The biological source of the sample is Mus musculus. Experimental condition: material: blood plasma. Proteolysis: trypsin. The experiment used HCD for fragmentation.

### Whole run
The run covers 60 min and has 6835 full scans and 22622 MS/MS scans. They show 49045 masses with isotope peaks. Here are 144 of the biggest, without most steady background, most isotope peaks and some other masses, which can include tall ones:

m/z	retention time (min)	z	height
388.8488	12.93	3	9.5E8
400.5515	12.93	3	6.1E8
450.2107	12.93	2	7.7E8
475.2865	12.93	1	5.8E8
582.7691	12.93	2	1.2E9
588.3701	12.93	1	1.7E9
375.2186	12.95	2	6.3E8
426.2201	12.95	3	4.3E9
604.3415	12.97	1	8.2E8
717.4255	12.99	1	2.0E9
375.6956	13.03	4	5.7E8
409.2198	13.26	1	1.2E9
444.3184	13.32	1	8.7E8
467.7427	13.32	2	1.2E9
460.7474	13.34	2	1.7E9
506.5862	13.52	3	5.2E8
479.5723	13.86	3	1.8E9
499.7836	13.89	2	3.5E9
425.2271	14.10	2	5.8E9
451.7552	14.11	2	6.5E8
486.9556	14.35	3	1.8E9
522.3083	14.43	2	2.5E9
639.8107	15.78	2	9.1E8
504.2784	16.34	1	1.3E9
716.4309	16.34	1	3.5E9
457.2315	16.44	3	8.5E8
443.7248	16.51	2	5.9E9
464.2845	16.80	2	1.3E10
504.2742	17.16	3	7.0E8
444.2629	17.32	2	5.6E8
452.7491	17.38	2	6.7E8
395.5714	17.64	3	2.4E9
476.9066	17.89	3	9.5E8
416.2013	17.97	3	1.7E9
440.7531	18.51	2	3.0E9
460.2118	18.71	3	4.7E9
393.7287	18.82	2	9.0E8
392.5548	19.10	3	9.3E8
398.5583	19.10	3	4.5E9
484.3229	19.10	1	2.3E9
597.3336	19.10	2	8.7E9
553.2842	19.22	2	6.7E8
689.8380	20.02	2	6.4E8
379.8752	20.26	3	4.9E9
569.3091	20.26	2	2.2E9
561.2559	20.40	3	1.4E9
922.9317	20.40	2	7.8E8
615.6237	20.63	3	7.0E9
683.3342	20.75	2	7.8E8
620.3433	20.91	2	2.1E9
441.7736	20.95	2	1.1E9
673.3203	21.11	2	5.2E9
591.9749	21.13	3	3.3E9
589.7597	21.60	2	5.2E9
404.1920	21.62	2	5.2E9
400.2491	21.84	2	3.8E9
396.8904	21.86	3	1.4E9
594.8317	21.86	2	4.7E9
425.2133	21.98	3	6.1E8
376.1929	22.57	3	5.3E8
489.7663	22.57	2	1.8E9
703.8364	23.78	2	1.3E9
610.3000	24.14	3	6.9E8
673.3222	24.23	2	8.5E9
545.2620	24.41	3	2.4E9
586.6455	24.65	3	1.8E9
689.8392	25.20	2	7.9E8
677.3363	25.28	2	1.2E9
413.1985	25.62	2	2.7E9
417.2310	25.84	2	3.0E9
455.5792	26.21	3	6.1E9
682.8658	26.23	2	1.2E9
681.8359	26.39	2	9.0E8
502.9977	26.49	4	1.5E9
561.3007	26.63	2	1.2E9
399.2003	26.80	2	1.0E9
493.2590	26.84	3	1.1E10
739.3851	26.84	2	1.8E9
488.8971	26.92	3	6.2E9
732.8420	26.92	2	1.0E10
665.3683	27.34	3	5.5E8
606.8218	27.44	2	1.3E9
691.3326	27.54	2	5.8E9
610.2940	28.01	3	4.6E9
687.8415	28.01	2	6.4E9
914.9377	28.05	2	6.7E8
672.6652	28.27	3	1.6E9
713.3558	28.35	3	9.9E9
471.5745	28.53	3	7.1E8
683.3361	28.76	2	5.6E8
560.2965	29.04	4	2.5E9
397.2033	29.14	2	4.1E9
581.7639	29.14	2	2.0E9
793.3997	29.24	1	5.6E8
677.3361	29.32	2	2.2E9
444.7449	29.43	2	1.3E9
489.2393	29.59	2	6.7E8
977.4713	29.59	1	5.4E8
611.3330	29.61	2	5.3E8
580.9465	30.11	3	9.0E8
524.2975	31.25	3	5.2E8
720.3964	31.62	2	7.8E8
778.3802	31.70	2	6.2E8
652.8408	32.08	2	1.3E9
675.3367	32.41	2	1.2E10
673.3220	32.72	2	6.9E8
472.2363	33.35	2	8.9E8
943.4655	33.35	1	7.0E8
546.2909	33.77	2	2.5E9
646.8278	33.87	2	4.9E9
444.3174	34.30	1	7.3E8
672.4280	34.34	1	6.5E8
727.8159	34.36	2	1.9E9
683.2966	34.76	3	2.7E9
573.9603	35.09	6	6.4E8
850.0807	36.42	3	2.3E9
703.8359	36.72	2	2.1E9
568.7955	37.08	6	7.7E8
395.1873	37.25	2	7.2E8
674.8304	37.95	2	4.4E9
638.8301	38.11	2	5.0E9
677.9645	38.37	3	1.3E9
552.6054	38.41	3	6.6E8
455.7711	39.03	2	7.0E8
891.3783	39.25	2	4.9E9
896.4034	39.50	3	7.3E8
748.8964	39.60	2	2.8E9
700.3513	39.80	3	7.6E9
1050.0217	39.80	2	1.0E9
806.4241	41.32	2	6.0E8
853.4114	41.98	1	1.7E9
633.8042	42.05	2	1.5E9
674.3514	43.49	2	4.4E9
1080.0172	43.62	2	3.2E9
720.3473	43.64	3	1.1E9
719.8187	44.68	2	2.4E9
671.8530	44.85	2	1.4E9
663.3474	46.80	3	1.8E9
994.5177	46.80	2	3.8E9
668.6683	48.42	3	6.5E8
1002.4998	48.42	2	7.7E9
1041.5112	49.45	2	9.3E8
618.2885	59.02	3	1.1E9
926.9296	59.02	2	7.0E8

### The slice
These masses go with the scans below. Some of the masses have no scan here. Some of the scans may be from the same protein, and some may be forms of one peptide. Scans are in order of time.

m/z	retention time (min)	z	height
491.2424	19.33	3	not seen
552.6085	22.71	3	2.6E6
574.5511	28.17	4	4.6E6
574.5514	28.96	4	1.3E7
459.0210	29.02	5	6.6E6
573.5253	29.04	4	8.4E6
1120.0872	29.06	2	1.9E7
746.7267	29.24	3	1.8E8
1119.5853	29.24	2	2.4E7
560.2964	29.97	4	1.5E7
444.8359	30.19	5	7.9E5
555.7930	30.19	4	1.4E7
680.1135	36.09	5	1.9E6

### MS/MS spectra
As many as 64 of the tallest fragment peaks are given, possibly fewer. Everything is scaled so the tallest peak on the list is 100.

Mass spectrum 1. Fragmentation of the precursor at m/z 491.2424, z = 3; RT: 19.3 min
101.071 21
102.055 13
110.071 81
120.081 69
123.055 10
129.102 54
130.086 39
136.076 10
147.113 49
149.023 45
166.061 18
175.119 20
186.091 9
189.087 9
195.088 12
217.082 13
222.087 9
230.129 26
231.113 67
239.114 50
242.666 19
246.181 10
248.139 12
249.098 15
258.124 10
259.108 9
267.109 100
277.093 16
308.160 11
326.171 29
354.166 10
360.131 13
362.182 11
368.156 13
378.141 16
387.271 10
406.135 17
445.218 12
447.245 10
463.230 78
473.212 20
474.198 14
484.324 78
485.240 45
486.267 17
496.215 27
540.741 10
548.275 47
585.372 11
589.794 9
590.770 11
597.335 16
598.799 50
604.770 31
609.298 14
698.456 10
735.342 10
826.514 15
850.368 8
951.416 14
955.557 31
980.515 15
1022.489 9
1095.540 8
What each peak is: {"y1": 147.11, "y2": 246.18, "y7(2+)": 447.25, "y8": 980.52, "y9": 1095.54, "y9(2+)": 548.28, "y10(2+)": 598.80, "y1-H2O": 129.10, "y1-NH3": 130.09, "y10-H2O(2+)": 589.79, "b2-H2O": 258.12, "b2-NH3": 259.11, "b4-H2O": 474.20, "b9-H2O(2+)": 540.74, "b10-H2O(2+)": 604.77, "a1": 101.07, "a2": 248.14, "prec-H2O(3+)": 485.24, "imm. E": 102.06, "imm. F": 120.08}
Candidate: QFTDSSFREQVK (confidence 99%)

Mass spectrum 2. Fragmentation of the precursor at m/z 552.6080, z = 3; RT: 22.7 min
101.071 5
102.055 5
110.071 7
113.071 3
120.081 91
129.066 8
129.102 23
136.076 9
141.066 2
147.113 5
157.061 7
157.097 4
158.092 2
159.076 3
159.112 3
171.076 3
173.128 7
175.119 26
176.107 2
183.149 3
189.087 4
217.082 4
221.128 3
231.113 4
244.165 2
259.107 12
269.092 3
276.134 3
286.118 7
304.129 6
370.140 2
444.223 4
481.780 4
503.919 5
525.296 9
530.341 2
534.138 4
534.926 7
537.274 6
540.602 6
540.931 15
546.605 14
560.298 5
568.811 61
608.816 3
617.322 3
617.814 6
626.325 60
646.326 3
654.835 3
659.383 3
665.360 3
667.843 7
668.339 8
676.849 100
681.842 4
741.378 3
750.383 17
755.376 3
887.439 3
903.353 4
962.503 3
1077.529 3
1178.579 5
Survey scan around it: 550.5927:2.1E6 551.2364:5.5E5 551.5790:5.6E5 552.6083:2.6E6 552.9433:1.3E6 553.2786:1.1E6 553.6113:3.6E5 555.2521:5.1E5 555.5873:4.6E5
What each peak is: {"y1": 175.12, "y4": 530.34, "y5": 659.38, "y7(2+)": 481.78, "y8(2+)": 525.30, "y9(2+)": 568.81, "y10(2+)": 626.33, "y11(2+)": 676.85, "y12(2+)": 750.38, "b1": 157.06, "b2": 304.13, "y1-NH3": 158.09, "y9-NH3(2+)": 560.30, "y10-H2O(2+)": 617.32, "y10-NH3(2+)": 617.81, "y11-H2O(2+)": 667.84, "y11-NH3(2+)": 668.34, "y12-H2O(2+)": 741.38, "b2-H2O": 286.12, "a1": 129.07, "a2": 276.13, "prec-H2O(3+)": 546.61, "internal TD-CO": 189.09, "internal TD": 217.08, "imm. Q": 101.07, "imm. E": 102.06, "imm. F": 120.08}
Candidate: (+27.99)-QFTDSSFREQVKR (confidence 85%); or something else (confidence 15%)

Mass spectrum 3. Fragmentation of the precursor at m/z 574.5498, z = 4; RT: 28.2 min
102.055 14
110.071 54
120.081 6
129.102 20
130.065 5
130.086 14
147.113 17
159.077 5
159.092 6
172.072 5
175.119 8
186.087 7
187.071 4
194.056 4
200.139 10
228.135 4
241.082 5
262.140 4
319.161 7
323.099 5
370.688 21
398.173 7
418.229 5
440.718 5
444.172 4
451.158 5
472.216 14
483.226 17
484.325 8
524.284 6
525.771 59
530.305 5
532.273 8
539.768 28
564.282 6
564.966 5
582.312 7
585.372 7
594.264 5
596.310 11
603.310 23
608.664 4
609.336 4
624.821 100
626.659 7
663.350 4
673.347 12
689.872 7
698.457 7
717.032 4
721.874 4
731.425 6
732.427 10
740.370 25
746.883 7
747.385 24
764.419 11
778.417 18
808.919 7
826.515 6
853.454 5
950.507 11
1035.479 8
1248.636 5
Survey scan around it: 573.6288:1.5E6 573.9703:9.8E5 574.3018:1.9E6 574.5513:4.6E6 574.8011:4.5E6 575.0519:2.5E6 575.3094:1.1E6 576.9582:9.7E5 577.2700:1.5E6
What each peak is: {"y1": 147.11, "y2": 262.14, "y3": 319.16, "y4": 418.23, "y5": 532.27, "y6": 603.31, "y7": 740.37, "y7(2+)": 370.69, "y8": 853.45, "y9": 950.51, "y10(2+)": 524.28, "y12(2+)": 609.34, "y17(3+)": 608.66, "b4": 472.22, "b6(2+)": 398.17, "b8(2+)": 483.23, "b9(2+)": 539.77, "b10(2+)": 596.31, "b11": 1248.64, "b11(2+)": 624.82, "b12(2+)": 673.35, "b13(2+)": 721.87, "b14(2+)": 778.42, "b15(3+)": 564.97, "b17(3+)": 626.66, "b20(3+)": 717.03, "y1-H2O": 129.10, "y1-NH3": 130.09, "internal AN": 186.09, "imm. E": 102.06, "imm. H": 110.07}
Candidate: RAEDEH(+57.02)LGILGPPIHANVGDK (confidence 55%); or RAEDE(+57.02)HLGILGPPIHANVGDK (confidence 15%); or something else (confidence 30%)

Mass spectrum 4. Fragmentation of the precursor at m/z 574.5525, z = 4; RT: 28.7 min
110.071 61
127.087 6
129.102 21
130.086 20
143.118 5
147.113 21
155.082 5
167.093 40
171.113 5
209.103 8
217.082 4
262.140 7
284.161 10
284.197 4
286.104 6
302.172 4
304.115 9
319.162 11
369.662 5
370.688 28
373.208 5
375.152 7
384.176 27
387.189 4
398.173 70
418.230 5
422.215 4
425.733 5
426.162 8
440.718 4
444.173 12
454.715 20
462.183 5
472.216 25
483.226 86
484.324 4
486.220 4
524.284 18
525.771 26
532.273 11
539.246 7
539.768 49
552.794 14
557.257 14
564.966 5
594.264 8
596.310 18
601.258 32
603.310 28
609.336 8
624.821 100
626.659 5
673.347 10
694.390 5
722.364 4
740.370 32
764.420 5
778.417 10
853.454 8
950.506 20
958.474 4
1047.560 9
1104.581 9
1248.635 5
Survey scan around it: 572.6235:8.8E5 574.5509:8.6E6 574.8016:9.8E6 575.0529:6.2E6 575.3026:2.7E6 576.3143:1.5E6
What each peak is: {"y1": 147.11, "y2": 262.14, "y3": 319.16, "y4": 418.23, "y5": 532.27, "y6": 603.31, "y7": 740.37, "y7(2+)": 370.69, "y8": 853.45, "y9": 950.51, "y10": 1047.56, "y10(2+)": 524.28, "y11": 1104.58, "y11(2+)": 552.79, "y12(2+)": 609.34, "y14(2+)": 694.39, "b4": 472.22, "b5": 601.26, "b6(2+)": 398.17, "b7(2+)": 454.72, "b8(2+)": 483.23, "b9(2+)": 539.77, "b10(2+)": 596.31, "b11": 1248.64, "b11(2+)": 624.82, "b12(2+)": 673.35, "b14(2+)": 778.42, "b15(3+)": 564.97, "b17(3+)": 626.66, "y1-H2O": 129.10, "y1-NH3": 130.09, "y7-H2O": 722.36, "internal GP-CO": 127.09, "internal LG-CO": 143.12, "internal GP": 155.08, "internal LG": 171.11, "internal HA": 209.10, "internal LGI": 284.20, "internal HANV": 422.22, "imm. H": 110.07}
Candidate: RAEDEH(+57.02)LGILGPPIHANVGDK (confidence 75%); or something else (confidence 25%)

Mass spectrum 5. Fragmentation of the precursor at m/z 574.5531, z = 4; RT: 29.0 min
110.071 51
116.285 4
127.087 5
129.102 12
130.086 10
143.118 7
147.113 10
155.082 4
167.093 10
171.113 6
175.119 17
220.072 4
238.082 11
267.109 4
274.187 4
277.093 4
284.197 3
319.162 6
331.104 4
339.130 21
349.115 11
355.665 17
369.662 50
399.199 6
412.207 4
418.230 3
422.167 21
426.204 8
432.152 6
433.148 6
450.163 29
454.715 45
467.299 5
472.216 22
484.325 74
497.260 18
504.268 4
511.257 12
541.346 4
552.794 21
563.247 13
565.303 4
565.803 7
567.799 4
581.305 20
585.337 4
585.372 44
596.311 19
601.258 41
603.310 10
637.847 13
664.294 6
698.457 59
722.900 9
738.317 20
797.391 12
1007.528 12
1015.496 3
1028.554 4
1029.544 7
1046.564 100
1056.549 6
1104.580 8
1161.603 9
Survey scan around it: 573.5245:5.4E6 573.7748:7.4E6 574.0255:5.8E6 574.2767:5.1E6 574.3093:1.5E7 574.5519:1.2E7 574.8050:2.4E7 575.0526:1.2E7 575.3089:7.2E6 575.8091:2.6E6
What each peak is: {"y1": 147.11, "y3": 319.16, "y4": 418.23, "y6": 603.31, "y7": 797.39, "y7(2+)": 399.20, "y9": 1007.53, "y9(2+)": 504.27, "y10": 1104.58, "y10(2+)": 552.79, "y11": 1161.60, "y11(2+)": 581.31, "y12(2+)": 637.85, "y14(2+)": 722.90, "b4": 472.22, "b5": 601.26, "b6": 738.32, "b6(2+)": 369.66, "b7(2+)": 426.20, "b8(2+)": 454.72, "b9(2+)": 511.26, "b10(2+)": 567.80, "b11(2+)": 596.31, "y1-H2O": 129.10, "y1-NH3": 130.09, "internal GP-CO": 127.09, "internal LG-CO": 143.12, "internal GP": 155.08, "internal LG": 171.11, "internal EH": 267.11, "internal LGI": 284.20, "imm. H": 110.07}
Candidate: RAEDEHLGILGPPIH(+57.02)ANVGDK (confidence 90%)

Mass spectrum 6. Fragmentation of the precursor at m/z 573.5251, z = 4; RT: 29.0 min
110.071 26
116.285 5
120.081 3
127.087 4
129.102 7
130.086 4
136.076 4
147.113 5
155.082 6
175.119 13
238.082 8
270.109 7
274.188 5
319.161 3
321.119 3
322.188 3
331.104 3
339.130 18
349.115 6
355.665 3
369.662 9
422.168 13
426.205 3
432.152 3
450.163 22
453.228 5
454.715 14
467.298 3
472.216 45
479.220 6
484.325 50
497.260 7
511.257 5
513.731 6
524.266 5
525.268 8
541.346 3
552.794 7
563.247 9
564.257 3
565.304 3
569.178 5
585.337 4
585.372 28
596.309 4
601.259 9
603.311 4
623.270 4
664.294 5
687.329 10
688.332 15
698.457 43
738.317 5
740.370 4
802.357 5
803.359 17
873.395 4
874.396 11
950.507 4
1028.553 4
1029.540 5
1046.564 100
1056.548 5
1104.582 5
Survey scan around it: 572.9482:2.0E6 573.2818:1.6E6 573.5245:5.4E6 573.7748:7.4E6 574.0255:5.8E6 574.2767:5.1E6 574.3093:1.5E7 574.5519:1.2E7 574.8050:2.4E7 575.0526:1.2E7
What each peak is: -
Candidate: no reliable match

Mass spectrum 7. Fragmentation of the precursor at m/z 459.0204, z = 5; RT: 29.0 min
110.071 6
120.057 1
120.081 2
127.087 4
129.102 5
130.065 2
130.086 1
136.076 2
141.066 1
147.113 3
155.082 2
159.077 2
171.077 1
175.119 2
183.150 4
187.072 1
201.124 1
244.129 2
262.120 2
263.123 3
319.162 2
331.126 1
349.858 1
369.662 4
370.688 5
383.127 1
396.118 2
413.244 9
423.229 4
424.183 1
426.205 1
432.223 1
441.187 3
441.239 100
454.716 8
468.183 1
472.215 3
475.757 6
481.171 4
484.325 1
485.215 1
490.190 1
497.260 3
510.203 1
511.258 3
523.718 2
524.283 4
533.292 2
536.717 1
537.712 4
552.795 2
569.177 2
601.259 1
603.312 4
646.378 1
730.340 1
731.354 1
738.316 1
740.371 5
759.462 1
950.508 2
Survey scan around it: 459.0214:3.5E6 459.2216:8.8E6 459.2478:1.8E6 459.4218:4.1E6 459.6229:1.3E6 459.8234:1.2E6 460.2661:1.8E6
What each peak is: -
Candidate: no reliable match

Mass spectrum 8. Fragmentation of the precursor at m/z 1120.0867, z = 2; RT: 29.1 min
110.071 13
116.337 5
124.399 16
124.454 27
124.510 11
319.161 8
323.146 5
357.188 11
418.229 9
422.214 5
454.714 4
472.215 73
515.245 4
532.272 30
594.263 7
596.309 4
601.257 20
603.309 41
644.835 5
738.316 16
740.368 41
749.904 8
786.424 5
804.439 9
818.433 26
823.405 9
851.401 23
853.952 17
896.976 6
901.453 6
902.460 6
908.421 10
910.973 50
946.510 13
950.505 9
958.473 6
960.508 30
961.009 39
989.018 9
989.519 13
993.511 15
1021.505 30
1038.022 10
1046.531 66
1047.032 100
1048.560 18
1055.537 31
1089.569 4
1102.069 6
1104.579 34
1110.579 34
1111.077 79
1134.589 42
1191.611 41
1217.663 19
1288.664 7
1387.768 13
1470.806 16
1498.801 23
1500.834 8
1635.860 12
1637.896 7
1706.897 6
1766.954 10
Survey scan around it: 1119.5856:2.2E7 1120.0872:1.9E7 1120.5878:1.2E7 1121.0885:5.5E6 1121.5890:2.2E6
What each peak is: {"y3": 319.16, "y4": 418.23, "y5": 532.27, "y6": 603.31, "y7": 740.37, "y9": 950.51, "y11": 1104.58, "y12": 1217.66, "y14": 1387.77, "y17": 1766.95, "b3": 357.19, "b4": 472.22, "b5": 601.26, "b6": 738.32, "b7": 851.40, "b8": 908.42, "b9": 1021.51, "b10": 1134.59, "b11": 1191.61, "b11(2+)": 596.31, "b12": 1288.66, "b12(2+)": 644.84, "b14": 1498.80, "b14(2+)": 749.90, "b15": 1635.86, "b15(2+)": 818.43, "b16": 1706.90, "b16(2+)": 853.95, "b17(2+)": 910.97, "b18(2+)": 960.51, "b19(2+)": 989.02, "b20(2+)": 1046.53, "y5-NH3": 515.25, "b17-NH3(2+)": 902.46, "b20-NH3(2+)": 1038.02, "a7": 823.41, "a9": 993.51, "a14": 1470.81, "prec-H2O(2+)": 1110.58, "prec-NH3(2+)": 1111.08, "internal HAN": 323.15, "internal HANV": 422.21, "imm. H": 110.07, "b18(2+) M+1": 961.01, "b19(2+) M+1": 989.52, "b20(2+) M+1": 1047.03}
Candidate: RAEDEHLGILGPPIHANVGDK via the M+1 peak (confidence 99%)

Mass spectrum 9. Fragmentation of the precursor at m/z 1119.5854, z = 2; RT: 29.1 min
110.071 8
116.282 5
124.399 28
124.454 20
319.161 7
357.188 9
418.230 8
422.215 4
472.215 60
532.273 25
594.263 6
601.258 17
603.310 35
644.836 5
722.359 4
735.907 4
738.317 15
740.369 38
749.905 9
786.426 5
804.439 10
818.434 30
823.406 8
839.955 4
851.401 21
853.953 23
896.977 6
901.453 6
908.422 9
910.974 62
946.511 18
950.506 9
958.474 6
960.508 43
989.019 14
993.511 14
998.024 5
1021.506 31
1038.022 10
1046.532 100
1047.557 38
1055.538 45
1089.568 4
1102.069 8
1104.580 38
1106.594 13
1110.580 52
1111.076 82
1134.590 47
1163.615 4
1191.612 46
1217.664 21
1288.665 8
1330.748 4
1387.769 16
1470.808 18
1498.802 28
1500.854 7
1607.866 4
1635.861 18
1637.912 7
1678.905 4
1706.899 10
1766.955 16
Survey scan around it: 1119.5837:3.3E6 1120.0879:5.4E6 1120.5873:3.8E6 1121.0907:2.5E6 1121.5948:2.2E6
Compared with scan 5, the neutral mass is about 57.03 Da lighter. Recurring here: scan 5's b4, b5, b6, y3, y4 and y6. Shifted by that mass: that scan's y7 to 740.37, y9 to 950.51, y10 to 1047.56, y11 to 1104.58.
What each peak is: {"y3": 319.16, "y4": 418.23, "y5": 532.27, "y6": 603.31, "y7": 740.37, "y9": 950.51, "y10": 1047.56, "y11": 1104.58, "y12": 1217.66, "y13": 1330.75, "y14": 1387.77, "y15": 1500.85, "y16": 1637.91, "y17": 1766.96, "b3": 357.19, "b4": 472.22, "b5": 601.26, "b6": 738.32, "b7": 851.40, "b8": 908.42, "b9": 1021.51, "b10": 1134.59, "b11": 1191.61, "b12": 1288.67, "b12(2+)": 644.84, "b14": 1498.80, "b14(2+)": 749.91, "b15": 1635.86, "b15(2+)": 818.43, "b16": 1706.90, "b16(2+)": 853.95, "b17(2+)": 910.97, "b18(2+)": 960.51, "b19(2+)": 989.02, "b20(2+)": 1046.53, "y7-H2O": 722.36, "b20-NH3(2+)": 1038.02, "a7": 823.41, "a9": 993.51, "a10": 1106.59, "a11": 1163.62, "a14": 1470.81, "a15": 1607.87, "a16": 1678.91, "prec-H2O(2+)": 1110.58, "prec-NH3(2+)": 1111.08, "internal HANV": 422.22, "imm. H": 110.07}
Candidate: RAEDEHLGILGPPIHANVGDK (confidence 99%)

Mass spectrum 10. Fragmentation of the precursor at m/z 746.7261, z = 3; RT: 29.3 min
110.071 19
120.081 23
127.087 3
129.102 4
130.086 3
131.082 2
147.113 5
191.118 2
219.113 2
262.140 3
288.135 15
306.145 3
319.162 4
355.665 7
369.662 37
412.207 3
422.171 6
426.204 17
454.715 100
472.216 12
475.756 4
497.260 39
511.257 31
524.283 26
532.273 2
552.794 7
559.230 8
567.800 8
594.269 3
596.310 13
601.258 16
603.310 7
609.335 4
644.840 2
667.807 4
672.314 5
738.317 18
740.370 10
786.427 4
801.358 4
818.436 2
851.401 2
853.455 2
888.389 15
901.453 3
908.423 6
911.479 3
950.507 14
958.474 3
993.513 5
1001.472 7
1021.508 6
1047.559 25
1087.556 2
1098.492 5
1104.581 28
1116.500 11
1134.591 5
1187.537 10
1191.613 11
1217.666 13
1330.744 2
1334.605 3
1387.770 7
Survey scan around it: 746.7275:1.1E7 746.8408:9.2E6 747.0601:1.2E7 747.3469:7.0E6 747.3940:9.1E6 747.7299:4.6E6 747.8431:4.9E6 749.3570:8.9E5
Same neutral mass as scan 9, in a different charge state and at about the same time. Shared peaks include that scan's y6, y7, y9, y10, y11, y12, y13 and y14.
What each peak is: {"y1": 147.11, "y2": 262.14, "y3": 319.16, "y5": 532.27, "y6": 603.31, "y7": 740.37, "y8": 853.46, "y9": 950.51, "y9(2+)": 475.76, "y10": 1047.56, "y10(2+)": 524.28, "y11": 1104.58, "y11(2+)": 552.79, "y12": 1217.67, "y12(2+)": 609.34, "y13": 1330.74, "y14": 1387.77, "b4": 472.22, "b5": 601.26, "b6": 738.32, "b6(2+)": 369.66, "b7": 851.40, "b7(2+)": 426.20, "b8": 908.42, "b8(2+)": 454.72, "b9": 1021.51, "b9(2+)": 511.26, "b10": 1134.59, "b10(2+)": 567.80, "b11": 1191.61, "b11(2+)": 596.31, "b12(2+)": 644.84, "b15(2+)": 818.44, "y1-H2O": 129.10, "y1-NH3": 130.09, "y11-NH3": 1087.56, "a9": 993.51, "imm. H": 110.07}
Candidate: RAEDEHLGILGPPIHANVGDK (confidence 99%)

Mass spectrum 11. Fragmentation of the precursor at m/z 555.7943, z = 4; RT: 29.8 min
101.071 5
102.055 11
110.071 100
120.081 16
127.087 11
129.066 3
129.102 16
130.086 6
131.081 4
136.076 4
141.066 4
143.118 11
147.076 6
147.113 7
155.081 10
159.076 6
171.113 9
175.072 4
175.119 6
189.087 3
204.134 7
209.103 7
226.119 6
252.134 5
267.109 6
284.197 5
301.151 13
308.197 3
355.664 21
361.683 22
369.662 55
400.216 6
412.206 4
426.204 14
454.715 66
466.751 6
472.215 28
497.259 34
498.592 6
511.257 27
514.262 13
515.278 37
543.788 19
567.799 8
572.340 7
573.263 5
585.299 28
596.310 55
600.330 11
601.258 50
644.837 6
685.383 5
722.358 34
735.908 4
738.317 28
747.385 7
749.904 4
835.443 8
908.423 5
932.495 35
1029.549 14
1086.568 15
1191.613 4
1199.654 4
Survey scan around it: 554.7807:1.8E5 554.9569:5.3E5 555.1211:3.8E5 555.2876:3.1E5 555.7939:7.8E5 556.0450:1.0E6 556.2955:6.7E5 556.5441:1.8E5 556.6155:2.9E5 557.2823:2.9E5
Relative to scan 9, this peptide measures about 18.01 Da lighter. Recurring here: scan 9's b4, b5, b6, b8, b11, b12(2+) and b14(2+). Moved by the same mass: that scan's y3 to 301.15, y4 to 400.22, y5 to 514.26, y6 to 585.30, y7 to 722.36.
What each peak is: {"y1": 147.11, "y3": 301.15, "y4": 400.22, "y5": 514.26, "y6": 585.30, "y7": 722.36, "y7(2+)": 361.68, "y8": 835.44, "y9": 932.50, "y9(2+)": 466.75, "y10": 1029.55, "y10(2+)": 515.28, "y11": 1086.57, "y11(2+)": 543.79, "y12": 1199.65, "y12(2+)": 600.33, "y14(2+)": 685.38, "b4": 472.22, "b5": 601.26, "b6": 738.32, "b6(2+)": 369.66, "b7(2+)": 426.20, "b8": 908.42, "b8(2+)": 454.72, "b9(2+)": 511.26, "b10(2+)": 567.80, "b11": 1191.61, "b11(2+)": 596.31, "b12(2+)": 644.84, "b14(2+)": 749.90, "y1-H2O": 129.10, "y1-NH3": 130.09, "y2-H2O": 226.12, "a5": 573.26, "internal GP-CO": 127.09, "internal LG-CO": 143.12, "internal GP": 155.08, "internal LG": 171.11, "internal HA": 209.10, "internal GPP": 252.13, "internal EH": 267.11, "internal LGI": 284.20, "internal PPI": 308.20, "imm. E": 102.06, "imm. H": 110.07}
Candidate: RAEDEHLGILGPPIHANVGD(-18.01)K (confidence 90%)

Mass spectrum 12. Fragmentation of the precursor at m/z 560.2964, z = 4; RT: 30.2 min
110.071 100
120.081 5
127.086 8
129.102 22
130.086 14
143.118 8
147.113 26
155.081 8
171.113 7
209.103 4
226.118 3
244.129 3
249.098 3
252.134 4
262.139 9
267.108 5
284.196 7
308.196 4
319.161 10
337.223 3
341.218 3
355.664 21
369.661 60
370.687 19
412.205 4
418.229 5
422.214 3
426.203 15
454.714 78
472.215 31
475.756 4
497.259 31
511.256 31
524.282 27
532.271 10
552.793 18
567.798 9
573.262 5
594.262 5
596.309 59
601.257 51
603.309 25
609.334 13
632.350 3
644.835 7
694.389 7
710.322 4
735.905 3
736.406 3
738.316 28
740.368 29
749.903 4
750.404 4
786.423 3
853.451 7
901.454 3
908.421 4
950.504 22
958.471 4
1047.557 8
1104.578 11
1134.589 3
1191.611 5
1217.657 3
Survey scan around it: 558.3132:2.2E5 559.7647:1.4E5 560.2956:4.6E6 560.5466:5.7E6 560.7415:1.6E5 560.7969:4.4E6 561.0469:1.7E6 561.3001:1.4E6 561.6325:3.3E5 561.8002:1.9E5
Same neutral mass as scan 10, at another charge. The peaks in common include scan 10's y9, y9(2+), y10, y10(2+), y11, y11(2+), y12 and y12(2+).
What each peak is: {"y1": 147.11, "y2": 262.14, "y3": 319.16, "y4": 418.23, "y5": 532.27, "y6": 603.31, "y7": 740.37, "y7(2+)": 370.69, "y8": 853.45, "y9": 950.50, "y9(2+)": 475.76, "y10": 1047.56, "y10(2+)": 524.28, "y11": 1104.58, "y11(2+)": 552.79, "y12": 1217.66, "y12(2+)": 609.33, "y14(2+)": 694.39, "b4": 472.22, "b5": 601.26, "b6": 738.32, "b6(2+)": 369.66, "b7(2+)": 426.20, "b8": 908.42, "b8(2+)": 454.71, "b9(2+)": 511.26, "b10": 1134.59, "b10(2+)": 567.80, "b11": 1191.61, "b11(2+)": 596.31, "b12(2+)": 644.84, "b14(2+)": 749.90, "y1-H2O": 129.10, "y1-NH3": 130.09, "y2-H2O": 244.13, "a5": 573.26, "a6": 710.32, "internal GP-CO": 127.09, "internal LG-CO": 143.12, "internal GP": 155.08, "internal LG": 171.11, "internal HA": 209.10, "internal EH-H2O": 249.10, "internal GPP": 252.13, "internal EH": 267.11, "internal LGI": 284.20, "internal PPI": 308.20, "internal GILG": 341.22, "internal HANV": 422.21, "internal PIHANV": 632.35, "imm. H": 110.07, "b14(2+) M+1": 750.40}
Candidate: RAEDEHLGILGPPIHANVGDK (confidence 99%)

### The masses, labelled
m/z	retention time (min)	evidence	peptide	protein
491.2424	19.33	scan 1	QFTDSSFREQVK	Cp
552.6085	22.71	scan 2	(+27.99)-QFTDSSFREQVKR	Cp
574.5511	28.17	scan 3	RAEDEH(+57.02)LGILGPPIHANVGDK (uncertain)	Cp, if the peptide is right
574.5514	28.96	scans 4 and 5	RAEDEHLGILGPPIH(+57.02)ANVGDK	Cp
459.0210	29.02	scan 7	not assigned	-
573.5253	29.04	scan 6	not assigned	-
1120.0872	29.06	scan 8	RAEDEHLGILGPPIHANVGDK via the M+1 peak	Cp
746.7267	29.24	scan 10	RAEDEHLGILGPPIHANVGDK	Cp
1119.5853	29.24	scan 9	RAEDEHLGILGPPIHANVGDK	Cp
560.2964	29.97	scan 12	RAEDEHLGILGPPIHANVGDK	Cp
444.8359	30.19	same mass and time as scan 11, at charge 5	RAEDEHLGILGPPIHANVGD(-18.01)K	Cp
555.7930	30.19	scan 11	RAEDEHLGILGPPIHANVGD(-18.01)K	Cp
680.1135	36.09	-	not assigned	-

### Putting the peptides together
- Scans 1, 2, 5, 8, 9, 10, 11 and 12: 3 peptides of Ceruloplasmin (Cp, Q61147). These scans cover residues 781-814 of its 1061 residues. Scans 3 and 4 may belong here too.